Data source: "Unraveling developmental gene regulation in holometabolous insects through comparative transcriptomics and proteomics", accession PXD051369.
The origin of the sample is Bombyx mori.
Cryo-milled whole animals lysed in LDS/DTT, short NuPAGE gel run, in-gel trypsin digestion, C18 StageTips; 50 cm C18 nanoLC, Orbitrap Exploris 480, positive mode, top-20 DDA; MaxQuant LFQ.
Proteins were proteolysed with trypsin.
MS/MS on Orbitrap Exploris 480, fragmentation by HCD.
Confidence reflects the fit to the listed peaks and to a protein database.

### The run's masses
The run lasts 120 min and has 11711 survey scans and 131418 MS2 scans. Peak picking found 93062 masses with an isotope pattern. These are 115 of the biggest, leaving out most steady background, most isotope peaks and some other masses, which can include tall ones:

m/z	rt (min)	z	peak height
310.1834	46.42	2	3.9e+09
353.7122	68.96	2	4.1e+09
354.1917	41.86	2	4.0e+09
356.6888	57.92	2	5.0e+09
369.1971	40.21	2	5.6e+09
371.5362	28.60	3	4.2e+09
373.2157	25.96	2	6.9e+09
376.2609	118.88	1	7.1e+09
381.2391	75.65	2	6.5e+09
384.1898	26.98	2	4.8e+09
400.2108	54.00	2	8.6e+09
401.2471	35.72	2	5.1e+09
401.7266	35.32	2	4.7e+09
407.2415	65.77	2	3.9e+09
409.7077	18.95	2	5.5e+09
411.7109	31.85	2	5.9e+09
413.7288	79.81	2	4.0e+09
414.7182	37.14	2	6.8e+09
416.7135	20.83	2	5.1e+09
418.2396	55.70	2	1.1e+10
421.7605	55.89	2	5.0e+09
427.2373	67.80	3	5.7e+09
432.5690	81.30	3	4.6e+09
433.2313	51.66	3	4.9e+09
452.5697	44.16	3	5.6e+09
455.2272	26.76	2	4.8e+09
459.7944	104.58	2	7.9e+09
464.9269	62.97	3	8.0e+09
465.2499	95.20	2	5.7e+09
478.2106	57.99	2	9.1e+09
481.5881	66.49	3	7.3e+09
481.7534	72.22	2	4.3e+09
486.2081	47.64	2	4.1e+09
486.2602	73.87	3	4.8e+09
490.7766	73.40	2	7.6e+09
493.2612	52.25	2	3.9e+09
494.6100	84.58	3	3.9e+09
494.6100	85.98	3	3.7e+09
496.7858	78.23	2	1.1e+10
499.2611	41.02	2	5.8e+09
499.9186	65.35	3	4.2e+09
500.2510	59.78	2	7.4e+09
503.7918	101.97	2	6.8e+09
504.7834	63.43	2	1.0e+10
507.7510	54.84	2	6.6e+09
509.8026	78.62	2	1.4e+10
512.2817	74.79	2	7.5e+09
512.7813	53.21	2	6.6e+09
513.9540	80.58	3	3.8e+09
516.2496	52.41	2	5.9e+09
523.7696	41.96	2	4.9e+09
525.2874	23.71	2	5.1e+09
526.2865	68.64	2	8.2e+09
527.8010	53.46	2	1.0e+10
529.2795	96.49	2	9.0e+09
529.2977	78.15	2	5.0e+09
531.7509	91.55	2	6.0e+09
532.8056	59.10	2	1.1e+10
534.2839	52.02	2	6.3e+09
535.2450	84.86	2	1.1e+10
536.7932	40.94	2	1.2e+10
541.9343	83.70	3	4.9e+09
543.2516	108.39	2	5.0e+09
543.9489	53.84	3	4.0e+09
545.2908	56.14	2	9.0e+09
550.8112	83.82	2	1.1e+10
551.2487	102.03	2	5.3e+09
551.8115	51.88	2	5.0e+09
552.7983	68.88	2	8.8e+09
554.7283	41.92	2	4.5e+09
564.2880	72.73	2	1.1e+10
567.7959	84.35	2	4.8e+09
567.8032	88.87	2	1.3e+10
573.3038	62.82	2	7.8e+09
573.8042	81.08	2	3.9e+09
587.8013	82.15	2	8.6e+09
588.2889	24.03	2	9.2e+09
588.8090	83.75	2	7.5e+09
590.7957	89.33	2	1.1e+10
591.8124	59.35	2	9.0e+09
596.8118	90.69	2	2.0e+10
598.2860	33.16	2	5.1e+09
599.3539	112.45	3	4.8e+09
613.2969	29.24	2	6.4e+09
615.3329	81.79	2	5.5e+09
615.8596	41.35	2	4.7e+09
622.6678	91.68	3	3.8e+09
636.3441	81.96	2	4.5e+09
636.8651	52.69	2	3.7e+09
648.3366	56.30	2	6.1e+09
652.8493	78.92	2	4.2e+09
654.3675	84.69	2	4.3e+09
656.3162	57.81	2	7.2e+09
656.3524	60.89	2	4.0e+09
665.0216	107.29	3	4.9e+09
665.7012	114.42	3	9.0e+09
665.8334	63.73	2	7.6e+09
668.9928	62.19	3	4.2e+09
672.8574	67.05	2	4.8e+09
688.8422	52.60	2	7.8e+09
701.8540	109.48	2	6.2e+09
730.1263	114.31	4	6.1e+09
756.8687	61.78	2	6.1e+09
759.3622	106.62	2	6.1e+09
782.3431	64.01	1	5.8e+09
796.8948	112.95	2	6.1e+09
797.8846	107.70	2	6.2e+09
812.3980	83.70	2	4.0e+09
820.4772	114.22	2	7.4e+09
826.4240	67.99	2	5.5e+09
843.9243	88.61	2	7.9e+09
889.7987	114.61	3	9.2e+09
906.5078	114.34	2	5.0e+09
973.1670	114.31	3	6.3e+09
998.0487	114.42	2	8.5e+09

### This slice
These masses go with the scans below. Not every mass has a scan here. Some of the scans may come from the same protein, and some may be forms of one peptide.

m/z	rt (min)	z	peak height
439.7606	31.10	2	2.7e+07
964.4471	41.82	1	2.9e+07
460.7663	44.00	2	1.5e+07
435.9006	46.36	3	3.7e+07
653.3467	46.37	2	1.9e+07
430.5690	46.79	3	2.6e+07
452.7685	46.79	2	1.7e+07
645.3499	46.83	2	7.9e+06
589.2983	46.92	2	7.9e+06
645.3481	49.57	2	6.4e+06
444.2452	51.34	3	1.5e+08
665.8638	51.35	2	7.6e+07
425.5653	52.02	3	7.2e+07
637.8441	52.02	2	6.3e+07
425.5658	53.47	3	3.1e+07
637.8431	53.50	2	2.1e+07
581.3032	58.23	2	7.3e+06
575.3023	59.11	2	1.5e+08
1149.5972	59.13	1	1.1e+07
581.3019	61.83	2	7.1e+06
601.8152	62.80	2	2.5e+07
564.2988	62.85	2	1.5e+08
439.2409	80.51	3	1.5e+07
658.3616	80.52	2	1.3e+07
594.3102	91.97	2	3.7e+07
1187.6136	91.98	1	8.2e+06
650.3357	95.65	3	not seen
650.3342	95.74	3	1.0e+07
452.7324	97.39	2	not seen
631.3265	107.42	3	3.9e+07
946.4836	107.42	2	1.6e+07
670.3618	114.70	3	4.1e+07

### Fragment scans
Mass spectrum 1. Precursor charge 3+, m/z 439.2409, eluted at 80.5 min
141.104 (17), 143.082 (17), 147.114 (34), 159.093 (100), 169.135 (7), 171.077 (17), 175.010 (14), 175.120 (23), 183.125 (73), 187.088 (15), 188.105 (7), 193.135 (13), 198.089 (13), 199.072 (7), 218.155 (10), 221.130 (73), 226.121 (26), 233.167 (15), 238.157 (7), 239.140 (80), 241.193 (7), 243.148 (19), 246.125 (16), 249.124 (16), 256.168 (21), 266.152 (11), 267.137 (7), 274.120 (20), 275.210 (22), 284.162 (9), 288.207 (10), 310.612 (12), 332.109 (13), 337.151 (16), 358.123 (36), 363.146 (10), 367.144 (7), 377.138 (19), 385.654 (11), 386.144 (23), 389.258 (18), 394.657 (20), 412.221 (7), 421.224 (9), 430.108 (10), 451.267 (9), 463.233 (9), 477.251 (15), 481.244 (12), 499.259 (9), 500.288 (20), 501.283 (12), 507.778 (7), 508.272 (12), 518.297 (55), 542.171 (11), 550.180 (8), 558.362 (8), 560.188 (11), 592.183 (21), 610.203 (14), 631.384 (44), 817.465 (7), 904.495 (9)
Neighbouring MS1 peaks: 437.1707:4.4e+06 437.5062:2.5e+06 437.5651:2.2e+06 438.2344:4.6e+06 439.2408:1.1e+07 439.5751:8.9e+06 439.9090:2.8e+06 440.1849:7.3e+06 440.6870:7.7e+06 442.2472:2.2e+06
Proposed peptide: [+42.0106]-QIQSWIENKK
Estimated confidence: very likely
Not ruled out: none found
Protein: Vitellogenin (VG, Q27309)
Interpreted peaks: 147.114: y1 +K, 275.210: y2 +K, 389.258: y3 +N, 518.297: y4 +E, 631.384: y5 +I, 817.465: y6 +W, 904.495: y7 +S, 171.077: b1 +[+42.0106]-Q, 284.162: b2 +I, 412.221: b3 +Q, 499.259: b4 +S, 500.288: y4-H2O, 507.778: y8-H2O++, 508.272: y8-NH3++, 266.152: b2-H2O, 267.137: b2-NH3, 481.244: b4-H2O, 143.082: a1, 256.168: a2, 159.093: immonium W

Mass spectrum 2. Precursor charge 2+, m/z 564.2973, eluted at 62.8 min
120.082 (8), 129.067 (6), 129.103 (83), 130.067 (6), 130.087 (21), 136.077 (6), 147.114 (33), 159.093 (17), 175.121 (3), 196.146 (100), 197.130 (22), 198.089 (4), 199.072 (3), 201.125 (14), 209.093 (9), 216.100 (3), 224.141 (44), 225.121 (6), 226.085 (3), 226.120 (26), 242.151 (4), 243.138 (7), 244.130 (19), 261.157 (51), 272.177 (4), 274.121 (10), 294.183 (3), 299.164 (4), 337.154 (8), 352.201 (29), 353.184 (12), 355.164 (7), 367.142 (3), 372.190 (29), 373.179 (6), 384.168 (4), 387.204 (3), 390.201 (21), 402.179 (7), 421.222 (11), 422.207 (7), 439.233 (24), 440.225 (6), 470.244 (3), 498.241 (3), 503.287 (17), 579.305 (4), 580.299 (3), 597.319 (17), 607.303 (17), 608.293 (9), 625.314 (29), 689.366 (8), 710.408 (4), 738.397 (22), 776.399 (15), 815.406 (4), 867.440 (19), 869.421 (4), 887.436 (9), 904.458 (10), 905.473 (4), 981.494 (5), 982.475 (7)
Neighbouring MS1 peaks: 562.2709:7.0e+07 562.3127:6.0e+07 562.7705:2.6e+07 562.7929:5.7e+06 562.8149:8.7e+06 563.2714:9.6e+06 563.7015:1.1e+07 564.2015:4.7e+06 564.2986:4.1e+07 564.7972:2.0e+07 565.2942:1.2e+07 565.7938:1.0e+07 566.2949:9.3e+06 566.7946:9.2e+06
Proposed peptide: no peptide assigned

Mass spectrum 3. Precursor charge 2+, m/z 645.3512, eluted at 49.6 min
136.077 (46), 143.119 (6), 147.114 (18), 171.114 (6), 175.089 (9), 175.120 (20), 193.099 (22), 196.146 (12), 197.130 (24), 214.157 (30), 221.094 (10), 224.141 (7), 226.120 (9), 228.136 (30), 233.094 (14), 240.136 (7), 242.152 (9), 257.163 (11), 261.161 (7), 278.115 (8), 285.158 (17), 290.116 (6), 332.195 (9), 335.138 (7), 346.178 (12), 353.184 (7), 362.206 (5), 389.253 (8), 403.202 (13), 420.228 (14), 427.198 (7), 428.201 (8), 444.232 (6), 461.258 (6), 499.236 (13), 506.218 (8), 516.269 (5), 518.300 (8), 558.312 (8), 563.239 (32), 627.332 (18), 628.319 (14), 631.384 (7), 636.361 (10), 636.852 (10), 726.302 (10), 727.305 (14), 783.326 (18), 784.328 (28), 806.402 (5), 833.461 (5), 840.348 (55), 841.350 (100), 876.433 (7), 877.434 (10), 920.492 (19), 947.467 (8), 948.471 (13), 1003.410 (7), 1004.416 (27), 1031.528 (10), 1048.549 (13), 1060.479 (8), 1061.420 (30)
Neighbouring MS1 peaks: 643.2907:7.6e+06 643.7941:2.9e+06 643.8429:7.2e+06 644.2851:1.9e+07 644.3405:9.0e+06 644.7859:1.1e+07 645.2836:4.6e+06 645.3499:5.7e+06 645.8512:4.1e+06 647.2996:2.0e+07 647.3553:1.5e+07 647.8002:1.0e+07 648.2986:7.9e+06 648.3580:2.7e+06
Against scan 1, this peptide measures about 26.01 Da lighter. The peaks in common include scan 1's y1, y3, y4 and y5.
Proposed peptide: QIQSW[+15.9949]IENKK
Estimated confidence: very likely
Not ruled out: none found
Protein: Vitellogenin (VG, Q27309)
Interpreted peaks: 147.114: y1 +K, 389.253: y3 +NK, 518.300: y4 +E, 631.384: y5 +I, 833.461: y6 +W[+15.9949], 920.492: y7 +S, 1048.549: y8 +Q, 242.152: b2 +QI, 1031.528: y8-NH3, 516.269: y8-NH3++, 224.141: b2-H2O, 353.184: b3-NH3, 214.157: a2

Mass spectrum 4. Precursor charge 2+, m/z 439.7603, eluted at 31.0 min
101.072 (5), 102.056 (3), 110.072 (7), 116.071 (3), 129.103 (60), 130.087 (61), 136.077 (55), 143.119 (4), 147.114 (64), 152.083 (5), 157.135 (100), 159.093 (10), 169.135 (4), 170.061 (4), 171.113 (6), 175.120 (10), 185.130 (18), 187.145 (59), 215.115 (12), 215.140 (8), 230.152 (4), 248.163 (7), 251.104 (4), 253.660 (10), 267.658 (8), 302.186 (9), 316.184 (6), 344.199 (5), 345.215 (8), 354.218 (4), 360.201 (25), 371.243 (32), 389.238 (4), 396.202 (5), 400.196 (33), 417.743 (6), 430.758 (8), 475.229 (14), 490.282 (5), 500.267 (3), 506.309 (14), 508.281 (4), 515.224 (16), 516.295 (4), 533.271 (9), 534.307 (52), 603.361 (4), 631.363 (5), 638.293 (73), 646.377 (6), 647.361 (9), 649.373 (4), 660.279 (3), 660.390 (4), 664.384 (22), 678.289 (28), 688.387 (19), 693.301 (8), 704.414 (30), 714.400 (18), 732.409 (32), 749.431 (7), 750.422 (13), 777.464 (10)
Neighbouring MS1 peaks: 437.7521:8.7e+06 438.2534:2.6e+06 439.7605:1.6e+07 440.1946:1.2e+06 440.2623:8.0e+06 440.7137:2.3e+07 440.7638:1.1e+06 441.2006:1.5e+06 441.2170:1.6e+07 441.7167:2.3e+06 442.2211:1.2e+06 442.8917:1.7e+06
Proposed peptide: TLRYPTK
Estimated confidence: near certain
Not ruled out: none found
Protein: Vitellogenin (VG, Q27309)
Interpreted peaks: 147.114: y1 +K, 248.163: y2 +T, 345.215: y3 +P, 508.281: y4 +Y, 664.384: y5 +R, 777.464: y6 +L, 389.238: y6++, 215.140: b2 +TL, 371.243: b3 +R, 534.307: b4 +Y, 267.658: b4++, 631.363: b5 +P, 316.184: b5++, 732.409: b6 +T, 129.103: y1-H2O, 130.087: y1-NH3, 230.152: y2-H2O, 646.377: y5-H2O, 647.361: y5-NH3, 354.218: b3-NH3, 516.295: b4-H2O, 714.400: b6-H2O, 187.145: a2, 506.309: a4, 704.414: a6, 430.758: precursor-H2O++, 136.077: immonium Y

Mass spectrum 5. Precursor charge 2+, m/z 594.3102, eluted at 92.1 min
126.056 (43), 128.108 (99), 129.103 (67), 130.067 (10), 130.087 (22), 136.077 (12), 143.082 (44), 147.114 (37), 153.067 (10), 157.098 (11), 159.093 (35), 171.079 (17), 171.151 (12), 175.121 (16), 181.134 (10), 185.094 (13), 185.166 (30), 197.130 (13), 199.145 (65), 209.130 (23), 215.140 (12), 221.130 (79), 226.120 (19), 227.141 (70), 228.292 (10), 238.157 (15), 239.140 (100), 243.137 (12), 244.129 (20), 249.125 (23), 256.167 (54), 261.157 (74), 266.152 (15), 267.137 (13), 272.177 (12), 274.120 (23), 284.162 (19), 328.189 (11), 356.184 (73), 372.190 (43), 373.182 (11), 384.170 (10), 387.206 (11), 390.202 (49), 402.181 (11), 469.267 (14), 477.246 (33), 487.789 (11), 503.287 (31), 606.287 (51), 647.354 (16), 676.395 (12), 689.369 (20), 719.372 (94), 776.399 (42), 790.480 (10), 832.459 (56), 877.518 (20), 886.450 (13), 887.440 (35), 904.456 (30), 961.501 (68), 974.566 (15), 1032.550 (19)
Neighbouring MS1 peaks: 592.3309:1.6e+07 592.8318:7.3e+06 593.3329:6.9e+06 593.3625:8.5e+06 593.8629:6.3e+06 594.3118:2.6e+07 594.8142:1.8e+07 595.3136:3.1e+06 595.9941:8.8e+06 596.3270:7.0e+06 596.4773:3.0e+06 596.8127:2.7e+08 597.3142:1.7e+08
Compared with scan 1, the neutral mass is about 128.10 Da lighter. The peaks in common include scan 1's b1, b2 and y1. Shifted by that mass: that scan's y3 to 261.157 (y2 here), y4 to 390.202 (y3 here), y5 to 503.287 (y4 here), y6 to 689.369 (y5 here), y7 to 776.399 (y6 here).
Proposed peptide: [+42.0106]-QIQSWIENK
Estimated confidence: very likely
Not ruled out: none found
Protein: Vitellogenin (VG, Q27309)
Interpreted peaks: 147.114: y1 +K, 261.157: y2 +N, 390.202: y3 +E, 503.287: y4 +I, 689.369: y5 +W, 776.399: y6 +S, 904.456: y7 +Q, 171.079: b1 +[+42.0106]-Q, 284.162: b2 +I, 129.103: y1-H2O, 130.087: y1-NH3, 244.129: y2-NH3, 372.190: y3-H2O, 886.450: y7-H2O, 887.440: y7-NH3, 266.152: b2-H2O, 267.137: b2-NH3, 143.082: a1, 256.167: a2, 384.170: int(QSW-H2O), 387.206: int(SWI), 402.181: int(QSW), 159.093: immonium W

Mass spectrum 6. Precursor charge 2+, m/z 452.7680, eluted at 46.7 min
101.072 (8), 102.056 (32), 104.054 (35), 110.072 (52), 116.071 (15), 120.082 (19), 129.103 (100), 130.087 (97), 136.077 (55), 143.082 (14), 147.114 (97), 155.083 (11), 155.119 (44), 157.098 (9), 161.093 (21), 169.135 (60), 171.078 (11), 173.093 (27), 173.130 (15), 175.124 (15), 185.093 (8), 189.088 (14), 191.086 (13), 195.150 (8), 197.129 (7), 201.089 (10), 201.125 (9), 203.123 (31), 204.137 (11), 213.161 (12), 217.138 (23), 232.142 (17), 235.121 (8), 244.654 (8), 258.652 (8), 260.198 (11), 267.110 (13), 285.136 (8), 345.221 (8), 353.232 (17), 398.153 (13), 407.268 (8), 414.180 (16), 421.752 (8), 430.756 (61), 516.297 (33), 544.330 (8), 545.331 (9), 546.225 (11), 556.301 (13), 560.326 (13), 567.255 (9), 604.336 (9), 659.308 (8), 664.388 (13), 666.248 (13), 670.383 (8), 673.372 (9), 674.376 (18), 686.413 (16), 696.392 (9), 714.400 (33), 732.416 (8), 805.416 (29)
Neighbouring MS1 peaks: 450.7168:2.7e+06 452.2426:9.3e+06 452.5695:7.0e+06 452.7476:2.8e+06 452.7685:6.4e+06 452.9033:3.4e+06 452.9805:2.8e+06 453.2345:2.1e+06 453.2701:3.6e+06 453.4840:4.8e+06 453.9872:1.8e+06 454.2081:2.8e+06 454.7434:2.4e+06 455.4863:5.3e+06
Relative to scan 4, the neutral mass is about 26.02 Da heavier. Shared peaks include scan 4's y1 and y5. Moved by the same mass: that scan's b4 to 560.326.
Proposed peptide: [+26.0157]-TLRYPTK
Estimated confidence: toss-up
Not ruled out: none found
Protein: Vitellogenin (VG, Q27309), if the peptide is right
Interpreted peaks: 147.114: y1 +K, 664.388: y5, 560.326: b4, 129.103: y1-H2O, 130.087: y1-NH3, 213.161: a2, 136.077: immonium Y

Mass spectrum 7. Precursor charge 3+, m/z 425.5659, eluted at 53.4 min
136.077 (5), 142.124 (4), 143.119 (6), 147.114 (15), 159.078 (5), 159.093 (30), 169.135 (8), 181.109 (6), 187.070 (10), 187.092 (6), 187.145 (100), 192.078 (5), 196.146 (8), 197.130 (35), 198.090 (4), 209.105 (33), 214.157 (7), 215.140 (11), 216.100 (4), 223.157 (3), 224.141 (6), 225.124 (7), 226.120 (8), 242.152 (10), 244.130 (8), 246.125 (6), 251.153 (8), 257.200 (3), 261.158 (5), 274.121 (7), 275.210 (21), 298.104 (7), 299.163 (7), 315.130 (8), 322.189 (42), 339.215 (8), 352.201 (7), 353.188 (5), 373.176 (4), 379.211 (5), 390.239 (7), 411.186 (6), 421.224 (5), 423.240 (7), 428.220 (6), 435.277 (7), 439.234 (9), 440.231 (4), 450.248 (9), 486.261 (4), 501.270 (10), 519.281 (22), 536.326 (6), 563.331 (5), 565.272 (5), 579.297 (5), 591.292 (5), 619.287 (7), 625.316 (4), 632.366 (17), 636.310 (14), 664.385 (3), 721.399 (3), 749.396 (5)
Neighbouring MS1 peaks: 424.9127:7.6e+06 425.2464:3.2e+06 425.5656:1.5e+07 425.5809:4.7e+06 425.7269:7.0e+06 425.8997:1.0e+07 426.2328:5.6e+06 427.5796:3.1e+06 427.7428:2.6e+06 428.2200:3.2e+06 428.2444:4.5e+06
Proposed peptide: QIQSWIEN[+0.9840]KK
Estimated confidence: near certain
Not ruled out: none found
Protein: Vitellogenin (VG, Q27309)
Interpreted peaks: 147.114: y1 +K, 275.210: y2 +K, 390.239: y3 +N[+0.9840], 519.281: y4 +E, 632.366: y5 +I, 242.152: b2 +QI, 257.200: y2-H2O, 501.270: y4-H2O, 224.141: b2-H2O, 225.124: b2-NH3, 352.201: b3-H2O, 353.188: b3-NH3, 439.234: b4-H2O, 625.316: b5-H2O, 214.157: a2, 373.176: int(EN[+0.9840]K), 486.261: int(IEN[+0.9840]K), 159.093: immonium W

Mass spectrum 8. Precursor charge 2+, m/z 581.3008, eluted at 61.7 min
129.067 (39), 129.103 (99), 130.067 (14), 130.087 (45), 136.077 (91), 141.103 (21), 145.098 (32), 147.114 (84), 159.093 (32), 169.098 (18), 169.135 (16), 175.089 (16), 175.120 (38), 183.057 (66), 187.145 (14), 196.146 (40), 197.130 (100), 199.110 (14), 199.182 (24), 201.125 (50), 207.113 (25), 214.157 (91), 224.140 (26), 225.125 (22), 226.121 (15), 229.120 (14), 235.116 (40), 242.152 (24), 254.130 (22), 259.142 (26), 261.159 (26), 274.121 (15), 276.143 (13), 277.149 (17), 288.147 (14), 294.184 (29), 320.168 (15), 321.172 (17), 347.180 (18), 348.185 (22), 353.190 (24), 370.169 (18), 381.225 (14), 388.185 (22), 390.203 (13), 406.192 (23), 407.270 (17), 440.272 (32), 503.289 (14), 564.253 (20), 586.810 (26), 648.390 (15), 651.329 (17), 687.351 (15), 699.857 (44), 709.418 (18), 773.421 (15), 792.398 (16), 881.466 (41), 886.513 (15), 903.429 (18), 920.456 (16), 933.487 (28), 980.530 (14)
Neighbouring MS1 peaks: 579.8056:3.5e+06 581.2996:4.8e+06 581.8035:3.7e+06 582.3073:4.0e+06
Relative to scan 3, this peptide measures about 128.10 Da lighter. Shared peaks include that scan's b2 and y1. Shifted by that mass: scan 3's y3 to 261.159 (y2 here), y4 to 390.203 (y3 here), y5 to 503.289 (y4 here), y7 to 792.398 (y6 here), y8 to 920.456 (y7 here).
Proposed peptide: QIQSW[+15.9949]IENK
Estimated confidence: likely
Not ruled out: none found
Protein: Vitellogenin (VG, Q27309), if the peptide is right
Interpreted peaks: 147.114: y1 +K, 261.159: y2 +N, 390.203: y3 +E, 503.289: y4 +I, 353.190: y5++ +W[+15.9949], 792.398: y6 +S, 920.456: y7 +Q, 242.152: b2 +QI, 129.103: y1-H2O, 130.087: y1-NH3, 687.351: y5-H2O, 388.185: y6-NH3++, 903.429: y7-NH3, 224.140: b2-H2O, 225.125: b2-NH3, 214.157: a2, 159.093: immonium W

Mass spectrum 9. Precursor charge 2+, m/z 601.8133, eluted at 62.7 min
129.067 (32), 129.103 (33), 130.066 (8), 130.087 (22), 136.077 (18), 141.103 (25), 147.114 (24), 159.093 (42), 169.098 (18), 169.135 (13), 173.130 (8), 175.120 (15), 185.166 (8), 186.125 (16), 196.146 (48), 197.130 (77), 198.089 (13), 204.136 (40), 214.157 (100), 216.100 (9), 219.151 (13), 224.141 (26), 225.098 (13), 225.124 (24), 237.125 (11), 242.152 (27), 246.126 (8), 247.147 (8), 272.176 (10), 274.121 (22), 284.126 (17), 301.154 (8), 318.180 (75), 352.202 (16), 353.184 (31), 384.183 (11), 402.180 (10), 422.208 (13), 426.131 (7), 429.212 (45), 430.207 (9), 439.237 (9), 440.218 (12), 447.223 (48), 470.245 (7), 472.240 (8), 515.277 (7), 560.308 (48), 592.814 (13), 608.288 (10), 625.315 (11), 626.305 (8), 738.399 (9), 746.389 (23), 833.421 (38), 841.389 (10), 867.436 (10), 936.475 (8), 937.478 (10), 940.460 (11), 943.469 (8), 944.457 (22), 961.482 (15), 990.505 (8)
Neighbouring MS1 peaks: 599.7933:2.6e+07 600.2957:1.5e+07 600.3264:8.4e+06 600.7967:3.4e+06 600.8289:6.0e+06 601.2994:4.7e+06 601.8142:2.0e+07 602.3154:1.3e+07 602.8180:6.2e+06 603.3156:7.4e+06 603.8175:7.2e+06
Relative to scan 7, the neutral mass is about 72.06 Da lighter. Shared peaks include that scan's b2. Moved by the same mass: that scan's y3 to 318.180 (y2 here), y4 to 447.223 (y3 here), y5 to 560.308 (y4 here).
Proposed peptide: QIQSWIENK[+57.0215]
Estimated confidence: toss-up
Not ruled out: none found
Protein: Vitellogenin (VG, Q27309), if the peptide is right
Interpreted peaks: 204.136: y1 +K[+57.0215], 318.180: y2 +N, 447.223: y3 +E, 560.308: y4 +I, 746.389: y5 +W, 833.421: y6 +S, 961.482: y7 +Q, 242.152: b2 +QI, 186.125: y1-H2O, 301.154: y2-NH3, 429.212: y3-H2O, 943.469: y7-H2O, 944.457: y7-NH3, 472.240: y7-H2O++, 224.141: b2-H2O, 225.124: b2-NH3, 352.202: b3-H2O, 353.184: b3-NH3, 439.237: b4-H2O, 440.218: b4-NH3, 625.315: b5-H2O, 738.399: b6-H2O, 867.436: b7-H2O, 214.157: a2, 592.814: precursor-H2O++, 198.089: int(QS-H2O), 216.100: int(QS), 246.126: int(SW-CO), 274.121: int(SW), 402.180: int(QSW), 159.093: immonium W

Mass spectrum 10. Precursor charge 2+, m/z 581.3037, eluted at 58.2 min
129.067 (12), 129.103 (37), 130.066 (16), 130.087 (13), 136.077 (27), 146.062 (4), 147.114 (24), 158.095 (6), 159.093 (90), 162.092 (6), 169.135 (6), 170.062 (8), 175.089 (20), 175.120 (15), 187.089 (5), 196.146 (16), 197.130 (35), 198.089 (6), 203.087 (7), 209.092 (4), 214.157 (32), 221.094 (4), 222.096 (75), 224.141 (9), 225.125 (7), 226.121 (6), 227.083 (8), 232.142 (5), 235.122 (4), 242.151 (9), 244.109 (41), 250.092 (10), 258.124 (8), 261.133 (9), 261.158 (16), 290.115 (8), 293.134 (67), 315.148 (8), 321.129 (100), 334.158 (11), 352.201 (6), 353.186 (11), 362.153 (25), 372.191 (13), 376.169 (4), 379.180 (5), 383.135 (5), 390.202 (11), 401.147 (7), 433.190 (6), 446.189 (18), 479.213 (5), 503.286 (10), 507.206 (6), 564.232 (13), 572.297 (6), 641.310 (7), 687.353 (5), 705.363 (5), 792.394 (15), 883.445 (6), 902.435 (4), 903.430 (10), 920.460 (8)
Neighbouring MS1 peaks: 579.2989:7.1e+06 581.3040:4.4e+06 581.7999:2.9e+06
Against scan 3, this peptide measures about 128.09 Da lighter. The peaks in common include scan 3's b2 and y1. Moved by the same mass: that scan's y3 to 261.158 (y2 here), y4 to 390.202 (y3 here), y5 to 503.286 (y4 here), y6 to 705.363 (y5 here), y7 to 792.394 (y6 here).
Proposed peptide: QIQSW[+15.9949]IENK
Estimated confidence: very likely
Not ruled out: none found
Protein: Vitellogenin (VG, Q27309)
Interpreted peaks: 147.114: y1 +K, 261.158: y2 +N, 390.202: y3 +E, 503.286: y4 +I, 705.363: y5 +W[+15.9949], 353.186: y5++, 792.394: y6 +S, 920.460: y7 +Q, 242.151: b2 +QI, 129.103: y1-H2O, 130.087: y1-NH3, 372.191: y3-H2O, 687.353: y5-H2O, 902.435: y7-H2O, 903.430: y7-NH3, 224.141: b2-H2O, 225.125: b2-NH3, 352.201: b3-H2O, 641.310: b5-H2O, 883.445: b7-H2O, 214.157: a2, 572.297: precursor-H2O++, 159.093: immonium W

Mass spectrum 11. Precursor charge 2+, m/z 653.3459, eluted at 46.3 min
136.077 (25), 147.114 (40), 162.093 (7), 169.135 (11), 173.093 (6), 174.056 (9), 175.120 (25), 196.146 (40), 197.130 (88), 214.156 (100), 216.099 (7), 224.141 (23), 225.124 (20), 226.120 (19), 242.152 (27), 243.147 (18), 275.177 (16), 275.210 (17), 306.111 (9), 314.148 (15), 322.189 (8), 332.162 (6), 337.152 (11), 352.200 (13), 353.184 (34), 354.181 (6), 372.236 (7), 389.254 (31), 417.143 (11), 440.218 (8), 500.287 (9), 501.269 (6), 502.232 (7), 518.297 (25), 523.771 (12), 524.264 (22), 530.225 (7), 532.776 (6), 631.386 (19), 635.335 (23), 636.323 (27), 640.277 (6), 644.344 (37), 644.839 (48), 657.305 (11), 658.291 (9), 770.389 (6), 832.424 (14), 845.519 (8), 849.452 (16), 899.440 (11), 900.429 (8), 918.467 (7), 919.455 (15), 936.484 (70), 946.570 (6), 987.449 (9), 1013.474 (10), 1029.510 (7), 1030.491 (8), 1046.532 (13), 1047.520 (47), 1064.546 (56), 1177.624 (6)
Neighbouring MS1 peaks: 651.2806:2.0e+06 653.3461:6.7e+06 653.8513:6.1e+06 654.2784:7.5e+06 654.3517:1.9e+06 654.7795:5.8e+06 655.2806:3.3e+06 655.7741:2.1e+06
Compared with scan 1, this peptide measures about 10.02 Da lighter. Recurring here: scan 1's y1, y2, y3, y4 and y5.
Proposed peptide: QIQSW[+31.9898]IENKK
Estimated confidence: very likely
Not ruled out: none found
Protein: Vitellogenin (VG, Q27309)
Interpreted peaks: 147.114: y1 +K, 275.210: y2 +K, 389.254: y3 +N, 518.297: y4 +E, 631.386: y5 +I, 849.452: y6 +W[+31.9898], 936.484: y7 +S, 1064.546: y8 +Q, 532.776: y8++, 1177.624: y9 +I, 242.152: b2 +QI, 500.287: y4-H2O, 501.269: y4-NH3, 832.424: y6-NH3, 918.467: y7-H2O, 919.455: y7-NH3, 1046.532: y8-H2O, 1047.520: y8-NH3, 523.771: y8-H2O++, 524.264: y8-NH3++, 224.141: b2-H2O, 225.124: b2-NH3, 352.200: b3-H2O, 353.184: b3-NH3, 440.218: b4-NH3, 657.305: b5-H2O, 658.291: b5-NH3, 770.389: b6-H2O, 899.440: b7-H2O, 1013.474: b8-H2O, 214.156: a2, 644.344: precursor-H2O++, 644.839: precursor-NH3++, 216.099: int(QS), 243.147: int(NK), 306.111: int(SW[+31.9898]), 332.162: int(W[+31.9898]I)

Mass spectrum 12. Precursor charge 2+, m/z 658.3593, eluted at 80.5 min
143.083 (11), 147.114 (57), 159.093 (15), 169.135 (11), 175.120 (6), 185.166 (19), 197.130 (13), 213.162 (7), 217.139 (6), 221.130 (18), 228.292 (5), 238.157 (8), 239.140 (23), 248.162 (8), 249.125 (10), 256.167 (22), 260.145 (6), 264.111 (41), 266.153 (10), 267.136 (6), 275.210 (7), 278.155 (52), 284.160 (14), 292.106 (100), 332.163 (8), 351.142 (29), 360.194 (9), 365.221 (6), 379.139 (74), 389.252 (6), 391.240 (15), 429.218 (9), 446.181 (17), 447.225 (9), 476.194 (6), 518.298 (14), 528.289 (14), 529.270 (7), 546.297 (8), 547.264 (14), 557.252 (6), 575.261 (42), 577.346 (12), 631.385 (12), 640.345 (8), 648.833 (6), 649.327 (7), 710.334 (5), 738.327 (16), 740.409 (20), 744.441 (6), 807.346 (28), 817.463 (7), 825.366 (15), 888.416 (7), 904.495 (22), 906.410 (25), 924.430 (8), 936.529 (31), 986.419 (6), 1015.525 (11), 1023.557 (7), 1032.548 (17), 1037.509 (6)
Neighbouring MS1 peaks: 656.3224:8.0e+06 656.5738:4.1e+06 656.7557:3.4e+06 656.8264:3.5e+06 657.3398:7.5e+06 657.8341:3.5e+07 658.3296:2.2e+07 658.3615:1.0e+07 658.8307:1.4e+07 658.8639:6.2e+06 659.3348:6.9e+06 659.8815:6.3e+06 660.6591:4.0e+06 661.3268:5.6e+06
The same neutral mass as scan 1, in a different charge state and at about the same time. Shared peaks include scan 1's b2, y1, y2, y3, y4, y5, y6 and y7.
Proposed peptide: [+42.0106]-QIQSWIENKK
Estimated confidence: likely
Not ruled out: none found
Protein: Vitellogenin (VG, Q27309), if the peptide is right
Interpreted peaks: 147.114: y1 +K, 275.210: y2 +K, 389.252: y3 +N, 518.298: y4 +E, 631.385: y5 +I, 817.463: y6 +W, 904.495: y7 +S, 1032.548: y8 +Q, 284.160: b2 +[+42.0106]-QI, 1015.525: y8-NH3, 266.153: b2-H2O, 267.136: b2-NH3, 143.083: a1, 256.167: a2, 429.218: int(WIE), 159.093: immonium W

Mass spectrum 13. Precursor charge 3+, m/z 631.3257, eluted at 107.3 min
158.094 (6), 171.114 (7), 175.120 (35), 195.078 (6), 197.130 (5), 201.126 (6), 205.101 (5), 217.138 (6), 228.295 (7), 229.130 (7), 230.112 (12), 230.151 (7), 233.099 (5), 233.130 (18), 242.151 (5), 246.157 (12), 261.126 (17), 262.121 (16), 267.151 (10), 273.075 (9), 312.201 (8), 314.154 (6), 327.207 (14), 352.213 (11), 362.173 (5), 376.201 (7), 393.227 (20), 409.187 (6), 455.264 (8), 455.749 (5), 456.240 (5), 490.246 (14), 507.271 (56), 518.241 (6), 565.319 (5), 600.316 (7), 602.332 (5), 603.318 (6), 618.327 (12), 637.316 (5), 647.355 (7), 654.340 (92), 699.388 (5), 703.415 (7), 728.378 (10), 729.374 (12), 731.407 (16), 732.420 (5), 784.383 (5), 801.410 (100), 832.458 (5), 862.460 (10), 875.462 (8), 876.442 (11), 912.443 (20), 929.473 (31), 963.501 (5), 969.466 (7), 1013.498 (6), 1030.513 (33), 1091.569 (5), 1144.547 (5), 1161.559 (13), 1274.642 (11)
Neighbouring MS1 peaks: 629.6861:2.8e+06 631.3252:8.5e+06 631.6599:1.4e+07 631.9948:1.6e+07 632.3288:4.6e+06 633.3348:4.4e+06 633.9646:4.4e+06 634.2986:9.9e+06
Proposed peptide: YPTKQIMTQFFNFAR
Estimated confidence: near certain
Not ruled out: none found
Protein: Vitellogenin (VG, Q27309)
Interpreted peaks: 175.120: y1 +R, 246.157: y2 +A, 393.227: y3 +F, 507.271: y4 +N, 654.340: y5 +F, 801.410: y6 +F, 929.473: y7 +Q, 1030.513: y8 +T, 1161.559: y9 +M, 1274.642: y10 +I, 261.126: b2 +YP, 362.173: b3 +T, 618.327: b5 +KQ, 731.407: b6 +I, 862.460: b7 +M, 963.501: b8 +T, 1091.569: b9 +Q, 158.094: y1-NH3, 229.130: y2-NH3, 376.201: y3-NH3, 490.246: y4-NH3, 637.316: y5-NH3, 784.383: y6-NH3, 912.443: y7-NH3, 1013.498: y8-NH3, 600.316: b5-H2O, 233.130: a2, 703.415: a6, 205.101: int(MT-CO), 230.151: int(TK), 233.099: int(MT), 242.151: int(QI), 262.121: int(FN), 327.207: int(PTK), 409.187: int(FFN), 455.264: int(PTKQ), 699.388: int(PTKQIM)

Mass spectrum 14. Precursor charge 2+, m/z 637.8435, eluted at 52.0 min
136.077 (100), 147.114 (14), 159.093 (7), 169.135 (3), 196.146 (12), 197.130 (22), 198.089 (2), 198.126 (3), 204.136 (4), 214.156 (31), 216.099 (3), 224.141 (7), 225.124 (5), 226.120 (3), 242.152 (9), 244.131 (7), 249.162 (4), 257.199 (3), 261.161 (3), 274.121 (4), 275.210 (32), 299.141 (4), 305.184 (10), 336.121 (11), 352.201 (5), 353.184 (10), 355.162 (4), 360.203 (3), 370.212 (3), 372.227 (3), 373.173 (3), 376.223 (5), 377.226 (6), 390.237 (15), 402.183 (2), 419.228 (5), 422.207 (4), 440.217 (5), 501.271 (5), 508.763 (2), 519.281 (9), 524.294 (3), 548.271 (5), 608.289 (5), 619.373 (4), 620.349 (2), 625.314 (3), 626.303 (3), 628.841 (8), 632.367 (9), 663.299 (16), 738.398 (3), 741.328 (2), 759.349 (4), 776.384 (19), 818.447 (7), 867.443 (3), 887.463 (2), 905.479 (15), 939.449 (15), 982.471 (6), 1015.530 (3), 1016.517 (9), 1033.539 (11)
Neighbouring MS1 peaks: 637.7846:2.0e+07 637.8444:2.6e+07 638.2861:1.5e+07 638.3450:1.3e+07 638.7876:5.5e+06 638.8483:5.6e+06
Same neutral mass as scan 7, at another charge. The peaks in common include scan 7's b2, y1, y2, y3, y4 and y5.
Proposed peptide: QIQSWIEN[+0.9840]KK
Estimated confidence: near certain
Not ruled out: none found
Protein: Vitellogenin (VG, Q27309)
Interpreted peaks: 147.114: y1 +K, 275.210: y2 +K, 390.237: y3 +N[+0.9840], 519.281: y4 +E, 632.367: y5 +I, 818.447: y6 +W, 905.479: y7 +S, 1033.539: y8 +Q, 242.152: b2 +QI, 370.212: b3 +Q, 257.199: y2-H2O, 372.227: y3-H2O, 501.271: y4-H2O, 887.463: y7-H2O, 1015.530: y8-H2O, 1016.517: y8-NH3, 508.763: y8-NH3++, 224.141: b2-H2O, 225.124: b2-NH3, 352.201: b3-H2O, 353.184: b3-NH3, 440.217: b4-NH3, 625.314: b5-H2O, 626.303: b5-NH3, 738.398: b6-H2O, 867.443: b7-H2O, 982.471: b8-H2O, 214.156: a2, 628.841: precursor-H2O++, 198.089: int(QS-H2O), 216.099: int(QS), 244.131: int(N[+0.9840]K), 274.121: int(SW), 355.162: int(EN[+0.9840]K-H2O), 373.173: int(EN[+0.9840]K), 402.183: int(QSW), 159.093: immonium W

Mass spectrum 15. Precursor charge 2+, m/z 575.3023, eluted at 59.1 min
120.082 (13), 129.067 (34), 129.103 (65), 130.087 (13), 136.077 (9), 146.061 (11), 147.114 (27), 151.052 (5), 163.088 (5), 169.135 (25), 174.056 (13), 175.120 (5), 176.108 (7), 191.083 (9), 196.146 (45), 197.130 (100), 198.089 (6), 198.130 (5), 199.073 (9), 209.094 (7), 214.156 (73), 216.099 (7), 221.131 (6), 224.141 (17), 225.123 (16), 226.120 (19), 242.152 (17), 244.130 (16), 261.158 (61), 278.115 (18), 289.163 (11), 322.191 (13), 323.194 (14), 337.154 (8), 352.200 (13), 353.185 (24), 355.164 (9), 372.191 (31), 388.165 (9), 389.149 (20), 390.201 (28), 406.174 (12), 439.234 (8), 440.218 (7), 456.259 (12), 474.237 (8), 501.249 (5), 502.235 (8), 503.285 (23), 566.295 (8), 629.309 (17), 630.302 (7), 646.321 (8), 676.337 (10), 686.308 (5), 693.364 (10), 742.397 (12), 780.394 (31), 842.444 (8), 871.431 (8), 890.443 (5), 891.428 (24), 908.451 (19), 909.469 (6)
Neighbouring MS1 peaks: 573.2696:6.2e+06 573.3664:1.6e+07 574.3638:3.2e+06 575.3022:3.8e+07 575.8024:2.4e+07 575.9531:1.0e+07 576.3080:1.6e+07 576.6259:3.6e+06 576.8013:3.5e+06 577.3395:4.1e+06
Against scan 10, this peptide measures about 12.00 Da lighter. The peaks in common include scan 10's b2, y1, y2, y3 and y4. Shifted by that mass: that scan's y5 to 693.364, y6 to 780.394, y7 to 908.451.
Proposed peptide: QIQSW[+3.9949]IENK
Estimated confidence: very likely
Not ruled out: none found
Protein: Vitellogenin (VG, Q27309)
Interpreted peaks: 147.114: y1 +K, 261.158: y2 +N, 390.201: y3 +E, 503.285: y4 +I, 693.364: y5 +W[+3.9949], 780.394: y6 +S, 908.451: y7 +Q, 242.152: b2 +QI, 129.103: y1-H2O, 130.087: y1-NH3, 244.130: y2-NH3, 372.191: y3-H2O, 676.337: y5-NH3, 890.443: y7-H2O, 891.428: y7-NH3, 224.141: b2-H2O, 225.123: b2-NH3, 352.200: b3-H2O, 353.185: b3-NH3, 439.234: b4-H2O, 440.218: b4-NH3, 629.309: b5-H2O, 742.397: b6-H2O, 871.431: b7-H2O, 214.156: a2, 566.295: precursor-H2O++, 198.089: int(QS-H2O), 216.099: int(QS), 278.115: int(SW[+3.9949]), 388.165: int(QSW[+3.9949]-H2O), 406.174: int(QSW[+3.9949])

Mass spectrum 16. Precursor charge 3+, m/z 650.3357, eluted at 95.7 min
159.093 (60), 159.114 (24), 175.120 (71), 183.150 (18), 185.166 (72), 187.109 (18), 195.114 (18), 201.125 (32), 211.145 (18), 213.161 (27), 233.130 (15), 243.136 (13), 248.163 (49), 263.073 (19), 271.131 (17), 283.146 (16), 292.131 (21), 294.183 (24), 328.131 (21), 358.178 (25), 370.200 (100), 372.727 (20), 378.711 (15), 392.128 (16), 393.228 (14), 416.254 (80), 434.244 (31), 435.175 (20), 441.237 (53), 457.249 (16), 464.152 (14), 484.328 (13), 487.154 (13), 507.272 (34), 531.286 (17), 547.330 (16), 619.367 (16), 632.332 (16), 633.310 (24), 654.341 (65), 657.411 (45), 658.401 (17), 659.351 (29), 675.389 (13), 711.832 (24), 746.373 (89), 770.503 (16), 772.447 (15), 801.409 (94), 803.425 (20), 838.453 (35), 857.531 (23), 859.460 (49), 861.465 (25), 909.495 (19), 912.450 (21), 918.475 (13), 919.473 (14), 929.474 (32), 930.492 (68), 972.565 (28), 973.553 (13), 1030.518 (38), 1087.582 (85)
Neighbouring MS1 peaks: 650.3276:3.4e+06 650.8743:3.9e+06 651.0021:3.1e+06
Proposed peptide: [+57.0215]-YPTKQIMTQFFNFAR
Estimated confidence: long shot
Not ruled out: YPTK[+57.0215]QIMTQFFNFAR (long shot)
Positional isomers that this scan does not fully resolve.
Protein: Vitellogenin (VG, Q27309), if the peptide is right
Interpreted peaks under the best match: 175.120: y1 +R, 393.228: y3 +FA, 507.272: y4 +N, 654.341: y5 +F, 801.409: y6 +F, 929.474: y7 +Q, 1030.518: y8 +T, 919.473: b7, 912.450: y7-NH3

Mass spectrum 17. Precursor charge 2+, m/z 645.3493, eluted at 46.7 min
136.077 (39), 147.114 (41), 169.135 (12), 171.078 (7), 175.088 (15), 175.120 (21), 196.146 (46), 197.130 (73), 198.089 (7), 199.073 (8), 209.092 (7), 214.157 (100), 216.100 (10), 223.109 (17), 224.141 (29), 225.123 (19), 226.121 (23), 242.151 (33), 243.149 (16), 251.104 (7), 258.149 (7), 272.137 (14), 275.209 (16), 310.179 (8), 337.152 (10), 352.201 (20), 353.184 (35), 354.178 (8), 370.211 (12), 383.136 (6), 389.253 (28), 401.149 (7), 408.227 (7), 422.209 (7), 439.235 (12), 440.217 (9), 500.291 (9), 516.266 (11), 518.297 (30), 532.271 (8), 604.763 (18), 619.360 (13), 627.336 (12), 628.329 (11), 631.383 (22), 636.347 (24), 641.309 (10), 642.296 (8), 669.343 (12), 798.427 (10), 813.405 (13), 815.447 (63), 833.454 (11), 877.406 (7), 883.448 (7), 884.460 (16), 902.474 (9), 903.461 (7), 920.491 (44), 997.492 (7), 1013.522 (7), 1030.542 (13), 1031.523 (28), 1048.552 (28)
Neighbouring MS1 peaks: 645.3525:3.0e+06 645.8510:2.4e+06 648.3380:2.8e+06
Same precursor as scan 3, but 3 min earlier. The peaks in common include that scan's b2, y1, y3, y4, y5, y6, y7 and y8.
Proposed peptide: QIQSW[+15.9949]IENKK
Estimated confidence: very likely
Not ruled out: none found
Protein: Vitellogenin (VG, Q27309)
Interpreted peaks: 147.114: y1 +K, 275.209: y2 +K, 389.253: y3 +N, 518.297: y4 +E, 631.383: y5 +I, 833.454: y6 +W[+15.9949], 920.491: y7 +S, 1048.552: y8 +Q, 242.151: b2 +QI, 370.211: b3 +Q, 500.291: y4-H2O, 815.447: y6-H2O, 408.227: y6-H2O++, 902.474: y7-H2O, 903.461: y7-NH3, 1030.542: y8-H2O, 1031.523: y8-NH3, 516.266: y8-NH3++, 224.141: b2-H2O, 225.123: b2-NH3, 352.201: b3-H2O, 353.184: b3-NH3, 439.235: b4-H2O, 440.217: b4-NH3, 641.309: b5-H2O, 642.296: b5-NH3, 214.157: a2, 636.347: precursor-H2O++, 198.089: int(QS-H2O), 216.100: int(QS), 243.149: int(NK)

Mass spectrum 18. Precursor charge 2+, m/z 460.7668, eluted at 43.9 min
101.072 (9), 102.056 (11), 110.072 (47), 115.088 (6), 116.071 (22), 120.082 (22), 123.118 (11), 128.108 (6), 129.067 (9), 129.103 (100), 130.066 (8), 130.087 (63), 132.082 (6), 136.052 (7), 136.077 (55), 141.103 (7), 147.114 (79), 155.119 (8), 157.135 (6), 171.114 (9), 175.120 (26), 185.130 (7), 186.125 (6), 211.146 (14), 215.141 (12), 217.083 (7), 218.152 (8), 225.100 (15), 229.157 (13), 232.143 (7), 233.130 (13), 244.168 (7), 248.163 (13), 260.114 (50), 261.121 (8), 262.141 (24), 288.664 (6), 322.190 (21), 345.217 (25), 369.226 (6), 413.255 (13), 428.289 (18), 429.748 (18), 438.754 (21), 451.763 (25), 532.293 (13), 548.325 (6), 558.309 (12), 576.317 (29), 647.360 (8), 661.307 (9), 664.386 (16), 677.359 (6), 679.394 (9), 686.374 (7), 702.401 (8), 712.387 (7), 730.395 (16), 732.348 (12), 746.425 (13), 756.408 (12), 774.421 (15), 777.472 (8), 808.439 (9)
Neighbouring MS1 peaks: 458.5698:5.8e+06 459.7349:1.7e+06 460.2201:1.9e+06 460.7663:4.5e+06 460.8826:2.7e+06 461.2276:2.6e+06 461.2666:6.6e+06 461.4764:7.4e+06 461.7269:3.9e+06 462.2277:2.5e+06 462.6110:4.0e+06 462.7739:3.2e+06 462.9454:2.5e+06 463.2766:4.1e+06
Against scan 4, this peptide measures about 42.01 Da heavier. The peaks in common include scan 4's y1, y2, y3, y5 and y6. Moved by the same mass, divided by the ion's charge: that scan's b3 to 413.255, b4 to 576.317, b4++ to 288.664, b6 to 774.421.
Proposed peptide: [+42.0106]-TLRYPTK
Estimated confidence: very likely
Not ruled out: none found
Protein: Vitellogenin (VG, Q27309)
Interpreted peaks: 147.114: y1 +K, 248.163: y2 +T, 345.217: y3 +P, 664.386: y5 +RY, 777.472: y6 +L, 413.255: b3 +[+42.0106]-TLR, 576.317: b4 +Y, 288.664: b4++, 774.421: b6 +PT, 129.103: y1-H2O, 130.087: y1-NH3, 647.360: y5-NH3, 558.309: b4-H2O, 756.408: b6-H2O, 116.071: a1, 229.157: a2, 548.325: a4, 746.425: a6, 451.763: precursor-H2O++, 136.077: immonium Y

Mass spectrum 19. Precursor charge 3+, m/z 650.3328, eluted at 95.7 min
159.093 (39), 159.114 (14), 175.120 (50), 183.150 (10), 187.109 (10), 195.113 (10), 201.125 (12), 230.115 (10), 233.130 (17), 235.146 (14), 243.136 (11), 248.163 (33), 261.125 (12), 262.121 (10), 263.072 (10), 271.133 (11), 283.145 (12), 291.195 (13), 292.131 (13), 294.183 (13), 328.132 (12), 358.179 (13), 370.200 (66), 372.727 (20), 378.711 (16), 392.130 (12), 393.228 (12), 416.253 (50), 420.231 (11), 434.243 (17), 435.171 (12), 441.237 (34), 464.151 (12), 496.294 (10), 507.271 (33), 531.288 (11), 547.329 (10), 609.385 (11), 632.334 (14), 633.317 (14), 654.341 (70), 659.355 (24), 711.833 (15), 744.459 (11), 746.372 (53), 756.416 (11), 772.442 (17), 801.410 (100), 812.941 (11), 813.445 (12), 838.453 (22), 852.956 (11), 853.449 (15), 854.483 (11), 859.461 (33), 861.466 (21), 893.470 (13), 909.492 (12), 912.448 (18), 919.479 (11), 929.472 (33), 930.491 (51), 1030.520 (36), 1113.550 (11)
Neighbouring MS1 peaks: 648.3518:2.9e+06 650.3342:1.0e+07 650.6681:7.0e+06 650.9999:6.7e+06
Relative to scan 13, this peptide measures about 57.02 Da heavier. The peaks in common include scan 13's b2, y1, y3, y4, y5, y6, y7 and y8. Shifted by that mass: scan 13's b7 to 919.479.
Proposed peptide: YPTK[+57.0215]QIMTQFFNFAR
Estimated confidence: toss-up
Not ruled out: YPTKQIM[+57.0215]TQFFNFAR (long shot)
Positional isomers that this scan does not fully resolve.
Protein: Vitellogenin (VG, Q27309), if the peptide is right
Interpreted peaks under the best match: 175.120: y1 +R, 393.228: y3 +FA, 507.271: y4 +N, 654.341: y5 +F, 801.410: y6 +F, 929.472: y7 +Q, 1030.520: y8 +T, 893.470: y14++, 261.125: b2 +YP, 919.479: b7, 912.448: y7-NH3, 233.130: a2, 756.416: int(PTK[+57.0215]QIM)

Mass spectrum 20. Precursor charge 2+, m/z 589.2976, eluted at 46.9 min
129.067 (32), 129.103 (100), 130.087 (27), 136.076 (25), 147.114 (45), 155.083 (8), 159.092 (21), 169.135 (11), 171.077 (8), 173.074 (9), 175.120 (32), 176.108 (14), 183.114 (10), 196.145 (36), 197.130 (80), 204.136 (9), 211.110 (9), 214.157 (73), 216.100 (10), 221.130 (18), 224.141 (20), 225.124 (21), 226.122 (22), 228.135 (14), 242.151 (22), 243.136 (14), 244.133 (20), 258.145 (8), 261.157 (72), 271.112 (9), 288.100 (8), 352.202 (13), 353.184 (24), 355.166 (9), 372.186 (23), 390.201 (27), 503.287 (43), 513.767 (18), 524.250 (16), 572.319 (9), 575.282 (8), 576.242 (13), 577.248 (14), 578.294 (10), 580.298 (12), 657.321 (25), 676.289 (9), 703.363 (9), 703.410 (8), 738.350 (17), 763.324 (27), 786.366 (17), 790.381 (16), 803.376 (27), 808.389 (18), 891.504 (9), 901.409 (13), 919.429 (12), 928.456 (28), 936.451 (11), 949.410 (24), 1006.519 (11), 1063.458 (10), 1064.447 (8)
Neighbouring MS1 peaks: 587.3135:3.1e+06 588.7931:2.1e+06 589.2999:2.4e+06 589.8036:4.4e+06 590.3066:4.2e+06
Compared with scan 11, the neutral mass is about 128.10 Da lighter. Recurring here: scan 11's b2 and y1. Shifted by that mass: that scan's y3 to 261.157 (y2 here), y4 to 390.201 (y3 here), y5 to 503.287 (y4 here), y7 to 808.389 (y6 here), y8 to 936.451 (y7 here).
Proposed peptide: QIQSW[+31.9898]IENK
Estimated confidence: very likely
Not ruled out: none found
Protein: Vitellogenin (VG, Q27309)
Interpreted peaks: 147.114: y1 +K, 261.157: y2 +N, 390.201: y3 +E, 503.287: y4 +I, 808.389: y6 +SW[+31.9898], 936.451: y7 +Q, 242.151: b2 +QI, 129.103: y1-H2O, 130.087: y1-NH3, 244.133: y2-NH3, 372.186: y3-H2O, 790.381: y6-H2O, 919.429: y7-NH3, 224.141: b2-H2O, 225.124: b2-NH3, 352.202: b3-H2O, 353.184: b3-NH3, 214.157: a2, 580.298: precursor-H2O++, 159.092: immonium W

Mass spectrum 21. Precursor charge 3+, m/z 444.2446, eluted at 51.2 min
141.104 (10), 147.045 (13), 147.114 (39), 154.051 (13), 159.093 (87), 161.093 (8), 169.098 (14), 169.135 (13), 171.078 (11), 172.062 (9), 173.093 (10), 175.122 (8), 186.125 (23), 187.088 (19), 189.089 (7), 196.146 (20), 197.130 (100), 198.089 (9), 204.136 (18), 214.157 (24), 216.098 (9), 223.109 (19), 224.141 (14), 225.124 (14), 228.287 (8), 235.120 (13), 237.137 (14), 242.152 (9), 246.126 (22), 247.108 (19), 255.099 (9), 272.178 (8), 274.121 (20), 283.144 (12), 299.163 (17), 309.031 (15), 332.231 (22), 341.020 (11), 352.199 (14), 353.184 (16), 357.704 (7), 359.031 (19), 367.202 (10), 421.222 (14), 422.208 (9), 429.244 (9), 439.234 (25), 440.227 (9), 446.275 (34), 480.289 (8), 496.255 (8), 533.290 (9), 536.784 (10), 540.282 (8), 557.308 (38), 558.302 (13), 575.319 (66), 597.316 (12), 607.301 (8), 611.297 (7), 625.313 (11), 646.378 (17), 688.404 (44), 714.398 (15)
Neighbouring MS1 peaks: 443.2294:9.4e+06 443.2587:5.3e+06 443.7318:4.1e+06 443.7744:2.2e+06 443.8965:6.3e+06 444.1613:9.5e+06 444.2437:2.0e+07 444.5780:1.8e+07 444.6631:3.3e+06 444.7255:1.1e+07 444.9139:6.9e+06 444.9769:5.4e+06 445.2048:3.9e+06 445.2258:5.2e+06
Relative to scan 7, the neutral mass is about 56.04 Da heavier. Shared peaks include that scan's b2 and y1. Moved by the same mass: scan 7's y3 to 446.275, y4 to 575.319, y5 to 688.404.
Proposed peptide: QIQSWIENK[+57.0215]K
Estimated confidence: toss-up
Not ruled out: QIQSWIENKK[+57.0215] (long shot)
Positional isomers that this scan does not fully resolve.
Protein: Vitellogenin (VG, Q27309), if the peptide is right
Interpreted peaks under the best match: 147.114: y1 +K, 332.231: y2 +K[+57.0215], 446.275: y3 +N, 575.319: y4 +E, 688.404: y5 +I, 242.152: b2 +QI, 429.244: y3-NH3, 557.308: y4-H2O, 536.784: y8-NH3++, 224.141: b2-H2O, 225.124: b2-NH3, 352.199: b3-H2O, 353.184: b3-NH3, 439.234: b4-H2O, 625.313: b5-H2O, 214.157: a2, 198.089: int(QS-H2O), 216.098: int(QS), 246.126: int(SW-CO), 274.121: int(SW), 159.093: immonium W

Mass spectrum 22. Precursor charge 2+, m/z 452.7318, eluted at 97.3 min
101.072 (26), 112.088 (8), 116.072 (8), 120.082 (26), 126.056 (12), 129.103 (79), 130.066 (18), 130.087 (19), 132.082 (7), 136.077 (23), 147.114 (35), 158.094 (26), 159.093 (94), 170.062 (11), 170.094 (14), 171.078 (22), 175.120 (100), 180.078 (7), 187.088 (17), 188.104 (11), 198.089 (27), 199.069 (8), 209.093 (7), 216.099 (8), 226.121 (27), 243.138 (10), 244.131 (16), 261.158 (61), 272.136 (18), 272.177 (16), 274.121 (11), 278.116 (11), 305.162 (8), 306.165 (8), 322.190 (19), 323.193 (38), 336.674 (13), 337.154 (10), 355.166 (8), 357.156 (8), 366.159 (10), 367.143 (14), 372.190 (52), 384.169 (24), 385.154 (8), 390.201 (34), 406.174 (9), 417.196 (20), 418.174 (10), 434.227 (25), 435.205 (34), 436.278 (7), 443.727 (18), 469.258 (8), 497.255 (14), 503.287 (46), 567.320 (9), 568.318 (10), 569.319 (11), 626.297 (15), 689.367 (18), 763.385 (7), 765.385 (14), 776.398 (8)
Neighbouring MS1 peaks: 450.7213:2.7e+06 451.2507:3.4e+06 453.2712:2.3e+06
Relative to scan 15, this peptide measures about 245.14 Da lighter. Recurring here: scan 15's y1, y2, y3 and y4.
Proposed peptide: QSWIENK
Estimated confidence: near certain
Not ruled out: none found
Protein: Vitellogenin (VG, Q27309)
Interpreted peaks: 147.114: y1 +K, 261.158: y2 +N, 390.201: y3 +E, 503.287: y4 +I, 689.367: y5 +W, 776.398: y6 +S, 216.099: b2 +QS, 129.103: y1-H2O, 130.087: y1-NH3, 244.131: y2-NH3, 372.190: y3-H2O, 336.674: y5-NH3++, 198.089: b2-H2O, 384.169: b3-H2O, 385.154: b3-NH3, 497.255: b4-H2O, 626.297: b5-H2O, 101.072: a1, 188.104: a2, 443.727: precursor-H2O++, 243.138: int(IE), 274.121: int(SW), 159.093: immonium W

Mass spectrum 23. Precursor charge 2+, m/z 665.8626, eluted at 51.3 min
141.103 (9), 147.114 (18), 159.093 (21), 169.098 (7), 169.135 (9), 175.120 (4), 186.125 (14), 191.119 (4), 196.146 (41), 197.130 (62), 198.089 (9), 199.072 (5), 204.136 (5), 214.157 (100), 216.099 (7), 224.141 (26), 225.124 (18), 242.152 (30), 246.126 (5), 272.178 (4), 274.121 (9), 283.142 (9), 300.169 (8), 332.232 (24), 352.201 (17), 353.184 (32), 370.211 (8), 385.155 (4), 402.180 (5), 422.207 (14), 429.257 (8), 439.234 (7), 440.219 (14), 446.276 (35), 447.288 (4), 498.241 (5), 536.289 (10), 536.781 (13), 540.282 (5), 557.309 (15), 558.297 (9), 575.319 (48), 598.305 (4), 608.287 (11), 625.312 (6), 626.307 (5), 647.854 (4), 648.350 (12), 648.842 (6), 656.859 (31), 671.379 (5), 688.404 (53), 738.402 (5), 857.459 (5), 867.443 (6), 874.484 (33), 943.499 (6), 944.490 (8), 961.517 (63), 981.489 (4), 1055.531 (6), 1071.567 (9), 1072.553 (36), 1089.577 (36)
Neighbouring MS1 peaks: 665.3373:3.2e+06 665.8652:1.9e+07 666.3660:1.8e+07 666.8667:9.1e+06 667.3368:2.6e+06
Proposed peptide: QIQSWIENKK[+57.0215]
Estimated confidence: toss-up
Not ruled out: QIQSWIENK[+57.0215]K (long shot)
Positional isomers that this scan does not fully resolve.
Protein: Vitellogenin (VG, Q27309), if the peptide is right
Interpreted peaks under the best match: 204.136: y1 +K[+57.0215], 332.232: y2 +K, 446.276: y3 +N, 575.319: y4 +E, 688.404: y5 +I, 874.484: y6 +W, 961.517: y7 +S, 1089.577: y8 +Q, 242.152: b2 +QI, 370.211: b3 +Q, 186.125: y1-H2O, 557.309: y4-H2O, 558.297: y4-NH3, 671.379: y5-NH3, 857.459: y6-NH3, 943.499: y7-H2O, 944.490: y7-NH3, 1071.567: y8-H2O, 1072.553: y8-NH3, 536.289: y8-H2O++, 536.781: y8-NH3++, 224.141: b2-H2O, 225.124: b2-NH3, 352.201: b3-H2O, 353.184: b3-NH3, 439.234: b4-H2O, 440.219: b4-NH3, 625.312: b5-H2O, 738.402: b6-H2O, 867.443: b7-H2O, 981.489: b8-H2O, 214.157: a2, 656.859: precursor-H2O++, 198.089: int(QS-H2O), 216.099: int(QS), 246.126: int(SW-CO), 274.121: int(SW), 402.180: int(QSW), 159.093: immonium W

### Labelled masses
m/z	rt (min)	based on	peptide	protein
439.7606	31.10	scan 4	TLRYPTK	VG
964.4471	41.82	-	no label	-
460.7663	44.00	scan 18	[+42.0106]-TLRYPTK	VG
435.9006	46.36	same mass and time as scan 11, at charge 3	QIQSW[+31.9898]IENKK	VG
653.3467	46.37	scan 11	QIQSW[+31.9898]IENKK	VG
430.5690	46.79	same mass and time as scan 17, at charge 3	QIQSW[+15.9949]IENKK	VG
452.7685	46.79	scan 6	[+26.0157]-TLRYPTK (uncertain)	VG, if the peptide is right
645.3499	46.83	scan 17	QIQSW[+15.9949]IENKK	VG
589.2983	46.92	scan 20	QIQSW[+31.9898]IENK	VG
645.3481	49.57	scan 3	QIQSW[+15.9949]IENKK	VG
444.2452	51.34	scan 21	QIQSWIENK[+57.0215]K (uncertain)	VG, if the peptide is right
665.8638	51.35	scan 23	QIQSWIENKK[+57.0215] (only a guess)	VG, if the peptide is right
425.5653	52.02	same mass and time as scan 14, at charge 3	QIQSWIEN[+0.9840]KK	VG
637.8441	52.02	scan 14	QIQSWIEN[+0.9840]KK	VG
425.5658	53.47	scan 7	QIQSWIEN[+0.9840]KK	VG
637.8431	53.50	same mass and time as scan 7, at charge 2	QIQSWIEN[+0.9840]KK	VG
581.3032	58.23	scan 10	QIQSW[+15.9949]IENK	VG
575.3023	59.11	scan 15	QIQSW[+3.9949]IENK	VG
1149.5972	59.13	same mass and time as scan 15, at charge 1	QIQSW[+3.9949]IENK	VG
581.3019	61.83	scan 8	QIQSW[+15.9949]IENK (uncertain)	VG, if the peptide is right
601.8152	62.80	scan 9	QIQSWIENK[+57.0215] (uncertain)	VG, if the peptide is right
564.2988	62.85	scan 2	no label	-
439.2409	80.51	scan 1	[+42.0106]-QIQSWIENKK	VG
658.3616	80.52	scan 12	[+42.0106]-QIQSWIENKK (uncertain)	VG, if the peptide is right
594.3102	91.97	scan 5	[+42.0106]-QIQSWIENK	VG
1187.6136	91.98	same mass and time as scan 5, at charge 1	[+42.0106]-QIQSWIENK	VG
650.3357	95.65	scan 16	[+57.0215]-YPTKQIMTQFFNFAR (only a guess)	VG, if the peptide is right
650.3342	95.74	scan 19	YPTK[+57.0215]QIMTQFFNFAR (uncertain)	VG, if the peptide is right
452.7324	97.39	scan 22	QSWIENK	VG
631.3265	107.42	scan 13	YPTKQIMTQFFNFAR	VG
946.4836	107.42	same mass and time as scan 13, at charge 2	YPTKQIMTQFFNFAR	VG
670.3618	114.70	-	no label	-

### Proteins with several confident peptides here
- Scans 1, 3, 4, 5, 7, 10, 11, 13, 14, 15, 17, 18, 20 and 22: 5 peptides of Vitellogenin (VG, Q27309). These scans cover residues 516-525 and 541-558 of its 1782 residues. Scans 6, 8, 9, 12, 16, 19, 21 and 23 may belong here too.